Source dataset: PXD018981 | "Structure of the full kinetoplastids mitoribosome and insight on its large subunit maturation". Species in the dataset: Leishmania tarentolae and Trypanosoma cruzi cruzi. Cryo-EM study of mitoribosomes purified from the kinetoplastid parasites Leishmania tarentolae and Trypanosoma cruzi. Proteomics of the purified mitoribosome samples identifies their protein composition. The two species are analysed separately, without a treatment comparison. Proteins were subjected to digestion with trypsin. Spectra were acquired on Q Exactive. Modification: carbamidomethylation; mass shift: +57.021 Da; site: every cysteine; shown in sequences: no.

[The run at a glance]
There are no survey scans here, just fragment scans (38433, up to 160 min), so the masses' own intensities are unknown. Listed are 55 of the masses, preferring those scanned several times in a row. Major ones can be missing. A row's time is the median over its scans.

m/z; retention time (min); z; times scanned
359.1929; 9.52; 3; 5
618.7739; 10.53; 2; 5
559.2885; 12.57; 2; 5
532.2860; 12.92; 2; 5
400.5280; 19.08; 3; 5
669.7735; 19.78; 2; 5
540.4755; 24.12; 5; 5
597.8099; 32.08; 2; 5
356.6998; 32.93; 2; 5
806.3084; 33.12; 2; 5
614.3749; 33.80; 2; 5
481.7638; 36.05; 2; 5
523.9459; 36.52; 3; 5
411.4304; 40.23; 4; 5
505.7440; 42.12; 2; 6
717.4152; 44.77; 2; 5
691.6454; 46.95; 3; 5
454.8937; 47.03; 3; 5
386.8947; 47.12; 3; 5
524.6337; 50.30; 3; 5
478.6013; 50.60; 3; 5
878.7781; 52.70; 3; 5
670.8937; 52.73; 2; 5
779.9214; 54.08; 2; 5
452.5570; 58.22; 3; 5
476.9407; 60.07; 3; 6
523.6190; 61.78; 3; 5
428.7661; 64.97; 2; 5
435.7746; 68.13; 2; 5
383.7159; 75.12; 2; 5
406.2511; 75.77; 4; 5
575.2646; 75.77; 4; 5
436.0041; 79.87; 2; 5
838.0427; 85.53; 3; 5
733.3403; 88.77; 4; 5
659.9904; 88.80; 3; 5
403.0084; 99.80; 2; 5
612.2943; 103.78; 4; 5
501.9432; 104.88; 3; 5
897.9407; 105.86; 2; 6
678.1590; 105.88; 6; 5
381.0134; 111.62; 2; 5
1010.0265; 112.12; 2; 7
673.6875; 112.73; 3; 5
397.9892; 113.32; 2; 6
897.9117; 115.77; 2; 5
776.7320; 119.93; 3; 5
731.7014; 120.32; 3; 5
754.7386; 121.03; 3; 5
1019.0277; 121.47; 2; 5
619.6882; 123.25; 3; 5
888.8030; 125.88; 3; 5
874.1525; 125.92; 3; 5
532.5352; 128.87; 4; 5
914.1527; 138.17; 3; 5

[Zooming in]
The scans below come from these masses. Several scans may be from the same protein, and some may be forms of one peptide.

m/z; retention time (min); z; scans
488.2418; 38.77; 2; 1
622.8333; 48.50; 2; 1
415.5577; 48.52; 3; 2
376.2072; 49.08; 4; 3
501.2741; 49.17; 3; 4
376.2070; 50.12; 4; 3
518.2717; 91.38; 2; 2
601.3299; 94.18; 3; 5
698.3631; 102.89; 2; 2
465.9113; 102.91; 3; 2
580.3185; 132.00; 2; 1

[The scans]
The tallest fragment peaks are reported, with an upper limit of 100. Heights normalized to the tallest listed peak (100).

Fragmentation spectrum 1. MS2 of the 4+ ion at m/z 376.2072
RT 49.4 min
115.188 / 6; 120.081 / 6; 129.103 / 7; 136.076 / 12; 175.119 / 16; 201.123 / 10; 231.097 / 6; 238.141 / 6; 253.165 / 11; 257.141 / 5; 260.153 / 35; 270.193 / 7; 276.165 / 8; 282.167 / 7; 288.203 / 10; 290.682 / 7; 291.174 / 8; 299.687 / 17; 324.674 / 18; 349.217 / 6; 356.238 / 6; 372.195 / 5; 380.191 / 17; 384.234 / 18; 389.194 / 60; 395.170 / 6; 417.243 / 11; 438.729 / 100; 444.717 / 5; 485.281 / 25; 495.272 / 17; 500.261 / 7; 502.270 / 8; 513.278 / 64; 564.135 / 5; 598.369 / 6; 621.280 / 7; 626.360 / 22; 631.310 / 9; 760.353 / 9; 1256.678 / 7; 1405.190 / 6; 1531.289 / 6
Call: LRNELVEESRTR
Conf.: very high
Other possibilities: -
Protein: Uncharacterized protein (C3747_146g35, A0A2V2W7M5, Trypanosoma cruzi)
Peak assignments: 175.119 (y1 +R), 276.165 (y2 +T), 260.153 (y4++ +SR), 324.674 (y5++ +E), 389.194 (y6++ +E), 438.729 (y7++ +V), 495.272 (y8++ +L), 270.193 (b2 +LR), 384.234 (b3 +N), 513.278 (b4 +E), 257.141 (b4++), 626.360 (b5 +L), 502.270 (y4-NH3), 631.310 (y5-NH3), 760.353 (y6-NH3), 380.191 (y6-H2O++), 253.165 (b2-NH3), 356.238 (a3), 485.281 (a4), 598.369 (a5)

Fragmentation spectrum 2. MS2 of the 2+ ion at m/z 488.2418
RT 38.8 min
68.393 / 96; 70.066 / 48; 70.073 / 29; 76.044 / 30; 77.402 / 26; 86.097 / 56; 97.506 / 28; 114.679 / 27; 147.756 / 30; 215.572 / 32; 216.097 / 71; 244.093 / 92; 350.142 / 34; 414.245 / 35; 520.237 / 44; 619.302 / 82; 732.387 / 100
Call: NELVEESR
Conf.: moderate
Other possibilities: -
Protein: Uncharacterized protein (C3747_146g35, A0A2V2W7M5, Trypanosoma cruzi), if the peptide is right
Peak assignments: 520.237 (y4), 619.302 (y5 +V), 732.387 (y6 +L), 244.093 (b2 +NE), 216.097 (a2), 86.097 (L/I immonium)

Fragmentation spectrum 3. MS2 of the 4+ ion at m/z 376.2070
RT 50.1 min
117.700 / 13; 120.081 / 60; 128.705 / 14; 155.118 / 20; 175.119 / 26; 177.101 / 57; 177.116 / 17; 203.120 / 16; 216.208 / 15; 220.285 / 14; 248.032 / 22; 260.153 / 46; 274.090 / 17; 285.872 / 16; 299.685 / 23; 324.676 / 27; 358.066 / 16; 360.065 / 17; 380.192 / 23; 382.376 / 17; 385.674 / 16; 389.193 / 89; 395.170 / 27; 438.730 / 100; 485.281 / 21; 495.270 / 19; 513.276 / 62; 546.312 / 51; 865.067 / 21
Same precursor as scan 1. Shared peaks include that scan's b4, y1, y4++, y5++, y6++, y7++ and y8++.
Call: LRNELVEESRTR
Conf.: very high
Other possibilities: -
Protein: Uncharacterized protein (C3747_146g35, A0A2V2W7M5, Trypanosoma cruzi)
Peak assignments: 175.119 (y1 +R), 260.153 (y4++ +SRT), 324.676 (y5++ +E), 389.193 (y6++ +E), 438.730 (y7++ +V), 495.270 (y8++ +L), 513.276 (b4), 380.192 (y6-H2O++), 485.281 (a4)

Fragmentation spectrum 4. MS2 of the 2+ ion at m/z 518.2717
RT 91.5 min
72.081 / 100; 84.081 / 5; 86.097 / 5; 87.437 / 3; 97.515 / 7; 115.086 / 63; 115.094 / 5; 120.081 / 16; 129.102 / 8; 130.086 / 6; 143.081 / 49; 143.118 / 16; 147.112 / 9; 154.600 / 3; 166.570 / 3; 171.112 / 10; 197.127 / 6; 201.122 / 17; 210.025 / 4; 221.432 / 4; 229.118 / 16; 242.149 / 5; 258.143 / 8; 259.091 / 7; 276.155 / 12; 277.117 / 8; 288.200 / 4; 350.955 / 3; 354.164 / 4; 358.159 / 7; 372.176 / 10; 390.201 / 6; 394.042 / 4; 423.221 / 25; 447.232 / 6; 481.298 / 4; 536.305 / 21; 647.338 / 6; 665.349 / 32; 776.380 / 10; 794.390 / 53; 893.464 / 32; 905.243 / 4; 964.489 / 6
Call: AAVEELFEK
Conf.: very high
Other possibilities: -
Protein: Uncharacterized protein (C3747_146g35, A0A2V2W7M5, Trypanosoma cruzi)
Peak assignments: 147.112 (y1 +K), 276.155 (y2 +E), 423.221 (y3 +F), 536.305 (y4 +L), 665.349 (y5 +E), 794.390 (y6 +E), 893.464 (y7 +V), 447.232 (y7++), 964.489 (y8 +A), 143.081 (b2 +AA), 242.149 (b3 +V), 129.102 (y1-H2O), 130.086 (y1-NH3), 258.143 (y2-H2O), 647.338 (y5-H2O), 776.380 (y6-H2O), 115.086 (a2), 143.118 (int AV-CO), 171.112 (int AV), 201.122 (int VE-CO), 229.118 (int VE), 259.091 (int EE), 277.117 (int FE), 354.164 (int EEL-H2O), 358.159 (int VEE), 372.176 (int EEL), 390.201 (int ELF), 72.081 (V immonium), 84.081 (K-NH3 immonium), 86.097 (L/I immonium), 120.081 (F immonium)

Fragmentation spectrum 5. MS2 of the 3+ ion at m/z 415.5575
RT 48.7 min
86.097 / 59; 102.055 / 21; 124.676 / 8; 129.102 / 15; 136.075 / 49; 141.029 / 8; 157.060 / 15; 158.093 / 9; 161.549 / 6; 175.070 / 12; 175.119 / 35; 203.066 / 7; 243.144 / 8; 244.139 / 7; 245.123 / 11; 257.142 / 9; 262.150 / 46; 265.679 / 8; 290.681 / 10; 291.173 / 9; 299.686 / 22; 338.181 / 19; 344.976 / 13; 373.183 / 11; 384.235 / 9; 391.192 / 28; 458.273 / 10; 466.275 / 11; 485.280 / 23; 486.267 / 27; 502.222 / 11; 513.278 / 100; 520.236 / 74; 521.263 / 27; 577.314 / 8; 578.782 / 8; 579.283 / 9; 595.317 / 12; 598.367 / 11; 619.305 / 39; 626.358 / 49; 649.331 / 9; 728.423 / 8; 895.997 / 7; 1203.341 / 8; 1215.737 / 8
Relative to scan 1, this peptide measures about 257.15 Da lighter. Recurring here: scan 1's b3, b4, b4++, b5 and y1.
Call: LRNELVEESR
Conf.: very high
Other possibilities: -
Protein: Uncharacterized protein (C3747_146g35, A0A2V2W7M5, Trypanosoma cruzi)
Peak assignments: 175.119 (y1 +R), 262.150 (y2 +S), 391.192 (y3 +E), 520.236 (y4 +E), 619.305 (y5 +V), 384.235 (b3 +LRN), 513.278 (b4 +E), 257.142 (b4++), 626.358 (b5 +L), 158.093 (y1-NH3), 244.139 (y2-H2O), 245.123 (y2-NH3), 373.183 (y3-H2O), 502.222 (y4-H2O), 485.280 (a4), 598.367 (a5), 86.097 (L/I immonium), 102.055 (E immonium)

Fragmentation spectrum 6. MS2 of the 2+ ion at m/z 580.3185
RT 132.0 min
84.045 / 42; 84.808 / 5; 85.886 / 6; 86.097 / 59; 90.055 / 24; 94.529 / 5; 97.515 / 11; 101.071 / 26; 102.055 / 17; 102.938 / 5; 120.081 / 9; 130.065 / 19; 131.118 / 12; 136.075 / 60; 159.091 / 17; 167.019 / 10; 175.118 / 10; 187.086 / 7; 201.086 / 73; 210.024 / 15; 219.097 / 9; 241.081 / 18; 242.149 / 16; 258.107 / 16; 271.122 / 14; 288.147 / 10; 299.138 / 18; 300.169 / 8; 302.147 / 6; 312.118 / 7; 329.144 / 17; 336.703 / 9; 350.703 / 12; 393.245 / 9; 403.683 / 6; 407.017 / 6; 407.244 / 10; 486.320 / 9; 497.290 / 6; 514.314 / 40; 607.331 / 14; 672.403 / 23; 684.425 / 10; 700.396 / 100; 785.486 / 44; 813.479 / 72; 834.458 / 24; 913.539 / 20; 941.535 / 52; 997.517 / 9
Call: MRILWLQEA
Conf.: very high
Other possibilities: -
Protein: Uncharacterized protein (C3747_146g35, A0A2V2W7M5, Trypanosoma cruzi)
Peak assignments: 90.055 (y1 +A), 219.097 (y2 +E), 288.147 (b2 +MR), 514.314 (b4 +IL), 700.396 (b5 +W), 350.703 (b5++), 813.479 (b6 +L), 407.244 (b6++), 941.535 (b7 +Q), 201.086 (y2-H2O), 329.144 (y3-H2O), 271.122 (b2-NH3), 497.290 (b4-NH3), 486.320 (a4), 672.403 (a5), 785.486 (a6), 913.539 (a7), 242.149 (int LQ), 258.107 (int QE), 300.169 (int LW), 84.045 (E-H2O immonium), 86.097 (L/I immonium), 101.071 (Q immonium), 102.055 (E immonium), 159.091 (W immonium)

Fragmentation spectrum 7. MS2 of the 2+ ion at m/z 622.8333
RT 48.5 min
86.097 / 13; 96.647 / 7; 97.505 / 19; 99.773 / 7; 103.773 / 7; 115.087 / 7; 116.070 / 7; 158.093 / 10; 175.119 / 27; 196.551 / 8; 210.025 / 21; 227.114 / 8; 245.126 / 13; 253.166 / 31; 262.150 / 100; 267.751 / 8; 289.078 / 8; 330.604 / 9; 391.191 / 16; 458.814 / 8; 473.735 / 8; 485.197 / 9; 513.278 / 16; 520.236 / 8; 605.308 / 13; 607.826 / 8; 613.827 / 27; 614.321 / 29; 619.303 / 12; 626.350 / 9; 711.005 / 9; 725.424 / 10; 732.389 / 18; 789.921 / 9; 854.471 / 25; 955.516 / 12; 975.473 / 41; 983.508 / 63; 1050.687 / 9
Same neutral mass as scan 5, in a different charge state and at about the same time. Shared peaks include that scan's b4, y1, y2, y3, y4 and y5.
Call: LRNELVEESR
Conf.: very high
Other possibilities: -
Protein: Uncharacterized protein (C3747_146g35, A0A2V2W7M5, Trypanosoma cruzi)
Peak assignments: 175.119 (y1 +R), 262.150 (y2 +S), 391.191 (y3 +E), 520.236 (y4 +E), 619.303 (y5 +V), 732.389 (y6 +L), 975.473 (y8 +NE), 513.278 (b4), 725.424 (b6 +LV), 854.471 (b7 +E), 983.508 (b8 +E), 158.093 (y1-NH3), 245.126 (y2-NH3), 253.166 (b2-NH3), 955.516 (a8), 613.827 (parent-H2O++), 614.321 (parent-NH3++), 86.097 (L/I immonium)

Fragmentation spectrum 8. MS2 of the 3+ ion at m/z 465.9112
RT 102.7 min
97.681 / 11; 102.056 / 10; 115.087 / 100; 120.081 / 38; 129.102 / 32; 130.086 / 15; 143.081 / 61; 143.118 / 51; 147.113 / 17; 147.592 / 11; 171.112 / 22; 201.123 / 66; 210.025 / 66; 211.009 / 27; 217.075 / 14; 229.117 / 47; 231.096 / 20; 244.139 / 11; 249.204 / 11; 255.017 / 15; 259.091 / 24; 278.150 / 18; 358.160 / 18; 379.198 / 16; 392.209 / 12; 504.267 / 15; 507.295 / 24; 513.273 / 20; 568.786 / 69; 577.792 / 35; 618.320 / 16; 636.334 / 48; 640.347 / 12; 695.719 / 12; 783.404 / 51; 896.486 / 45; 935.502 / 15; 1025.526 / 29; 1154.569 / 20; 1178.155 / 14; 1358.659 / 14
Against scan 4, this peptide measures about 360.18 Da heavier. Recurring here: scan 4's b2 and y1. Shifted by that mass: that scan's y2 to 636.334 (y5 here), y3 to 783.404 (y6 here), y4 to 896.486 (y7 here), y5 to 1025.526 (y8 here), y6 to 1154.569 (y9 here).
Call: AAVEELFEKTMK
Conf.: very high
Other possibilities: -
Protein: Uncharacterized protein (C3747_146g35, A0A2V2W7M5, Trypanosoma cruzi)
Peak assignments: 147.113 (y1 +K), 278.150 (y2 +M), 379.198 (y3 +T), 507.295 (y4 +K), 636.334 (y5 +E), 783.404 (y6 +F), 392.209 (y6++), 896.486 (y7 +L), 1025.526 (y8 +E), 513.273 (y8++), 1154.569 (y9 +E), 577.792 (y9++), 143.081 (b2 +AA), 129.102 (y1-H2O), 130.086 (y1-NH3), 618.320 (y5-H2O), 504.267 (y8-H2O++), 568.786 (y9-H2O++), 115.087 (a2), 143.118 (int AV-CO), 171.112 (int AV), 201.123 (int VE-CO), 229.117 (int VE), 231.096 (int EE-CO), 259.091 (int EE), 358.160 (int VEE), 102.056 (E immonium), 120.081 (F immonium)

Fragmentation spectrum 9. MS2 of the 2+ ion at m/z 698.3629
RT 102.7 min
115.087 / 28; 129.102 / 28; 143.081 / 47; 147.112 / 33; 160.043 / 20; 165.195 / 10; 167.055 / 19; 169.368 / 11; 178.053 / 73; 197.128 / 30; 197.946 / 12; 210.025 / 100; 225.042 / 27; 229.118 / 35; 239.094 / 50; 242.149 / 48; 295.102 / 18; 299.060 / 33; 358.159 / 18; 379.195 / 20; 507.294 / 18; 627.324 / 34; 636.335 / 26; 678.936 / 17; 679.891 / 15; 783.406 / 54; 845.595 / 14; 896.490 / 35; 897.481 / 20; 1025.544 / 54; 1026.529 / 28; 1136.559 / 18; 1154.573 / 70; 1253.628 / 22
Same neutral mass as scan 8, in a different charge state and at about the same time. Recurring here: that scan's b2, y1, y4, y5, y6, y7 and y9.
Call: AAVEELFEKTMK
Conf.: very high
Other possibilities: -
Protein: Uncharacterized protein (C3747_146g35, A0A2V2W7M5, Trypanosoma cruzi)
Peak assignments: 147.112 (y1 +K), 507.294 (y4 +KTM), 636.335 (y5 +E), 783.406 (y6 +F), 896.490 (y7 +L), 1154.573 (y9 +EE), 627.324 (y10++ +V), 143.081 (b2 +AA), 242.149 (b3 +V), 129.102 (y1-H2O), 1136.559 (y9-H2O), 115.087 (a2), 229.118 (int VE), 358.159 (int VEE)

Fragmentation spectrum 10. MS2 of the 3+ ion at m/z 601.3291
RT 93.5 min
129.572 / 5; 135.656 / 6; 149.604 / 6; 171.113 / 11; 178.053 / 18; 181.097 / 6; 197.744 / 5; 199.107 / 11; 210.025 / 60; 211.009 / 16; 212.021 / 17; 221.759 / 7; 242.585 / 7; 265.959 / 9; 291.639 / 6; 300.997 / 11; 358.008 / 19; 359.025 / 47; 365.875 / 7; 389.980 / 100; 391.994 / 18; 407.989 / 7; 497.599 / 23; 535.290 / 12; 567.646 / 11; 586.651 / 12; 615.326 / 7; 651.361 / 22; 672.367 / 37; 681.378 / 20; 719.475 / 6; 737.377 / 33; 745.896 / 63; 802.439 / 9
Call: no confident match

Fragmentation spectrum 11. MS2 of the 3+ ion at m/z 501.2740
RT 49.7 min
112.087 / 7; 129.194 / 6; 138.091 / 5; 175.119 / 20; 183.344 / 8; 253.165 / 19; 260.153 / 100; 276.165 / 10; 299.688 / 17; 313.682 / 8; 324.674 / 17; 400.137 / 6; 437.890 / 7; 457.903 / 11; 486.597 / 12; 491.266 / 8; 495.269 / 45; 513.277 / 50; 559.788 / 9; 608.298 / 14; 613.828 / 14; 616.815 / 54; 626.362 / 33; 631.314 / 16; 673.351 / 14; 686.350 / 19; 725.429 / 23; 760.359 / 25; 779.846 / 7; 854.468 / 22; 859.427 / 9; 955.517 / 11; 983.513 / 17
The same neutral mass as scan 1, at another charge and at about the same time. Shared peaks include scan 1's b4, b5, y1, y2, y4++, y5++ and y8++.
Call: LRNELVEESRTR
Conf.: very high
Other possibilities: -
Protein: Uncharacterized protein (C3747_146g35, A0A2V2W7M5, Trypanosoma cruzi)
Peak assignments: 175.119 (y1 +R), 276.165 (y2 +T), 260.153 (y4++ +SR), 324.674 (y5++ +E), 495.269 (y8++ +LVE), 559.788 (y9++ +E), 616.815 (y10++ +N), 513.277 (b4), 626.362 (b5 +L), 313.682 (b5++), 725.429 (b6 +V), 854.468 (b7 +E), 983.513 (b8 +E), 613.828 (b10++ +SR), 631.314 (y5-NH3), 760.359 (y6-NH3), 859.427 (y7-NH3), 608.298 (y10-NH3++), 686.350 (y11-NH3++), 253.165 (b2-NH3), 955.517 (a8), 112.087 (R-NH3 immonium)

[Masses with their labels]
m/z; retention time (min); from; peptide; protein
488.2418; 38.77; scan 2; NELVEESR (uncertain); Uncharacterized protein (A0A2V2W7M5), if the peptide is right
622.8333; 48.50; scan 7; LRNELVEESR; Uncharacterized protein (A0A2V2W7M5)
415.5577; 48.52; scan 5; LRNELVEESR; Uncharacterized protein (A0A2V2W7M5)
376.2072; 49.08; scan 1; LRNELVEESRTR; Uncharacterized protein (A0A2V2W7M5)
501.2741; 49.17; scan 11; LRNELVEESRTR; Uncharacterized protein (A0A2V2W7M5)
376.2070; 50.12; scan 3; LRNELVEESRTR; Uncharacterized protein (A0A2V2W7M5)
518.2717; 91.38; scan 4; AAVEELFEK; Uncharacterized protein (A0A2V2W7M5)
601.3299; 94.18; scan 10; unlabelled; -
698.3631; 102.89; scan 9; AAVEELFEKTMK; Uncharacterized protein (A0A2V2W7M5)
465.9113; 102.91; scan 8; AAVEELFEKTMK; Uncharacterized protein (A0A2V2W7M5)
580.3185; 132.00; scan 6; MRILWLQEA; Uncharacterized protein (A0A2V2W7M5)

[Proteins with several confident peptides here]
- Scans 1, 3, 4, 5, 6, 7, 8, 9 and 11: 5 peptides of Uncharacterized protein (C3747_146g35, A0A2V2W7M5, Trypanosoma cruzi). These scans cover residues 641-664 and 669-677 of its 677 residues. Scan 2 may belong here too.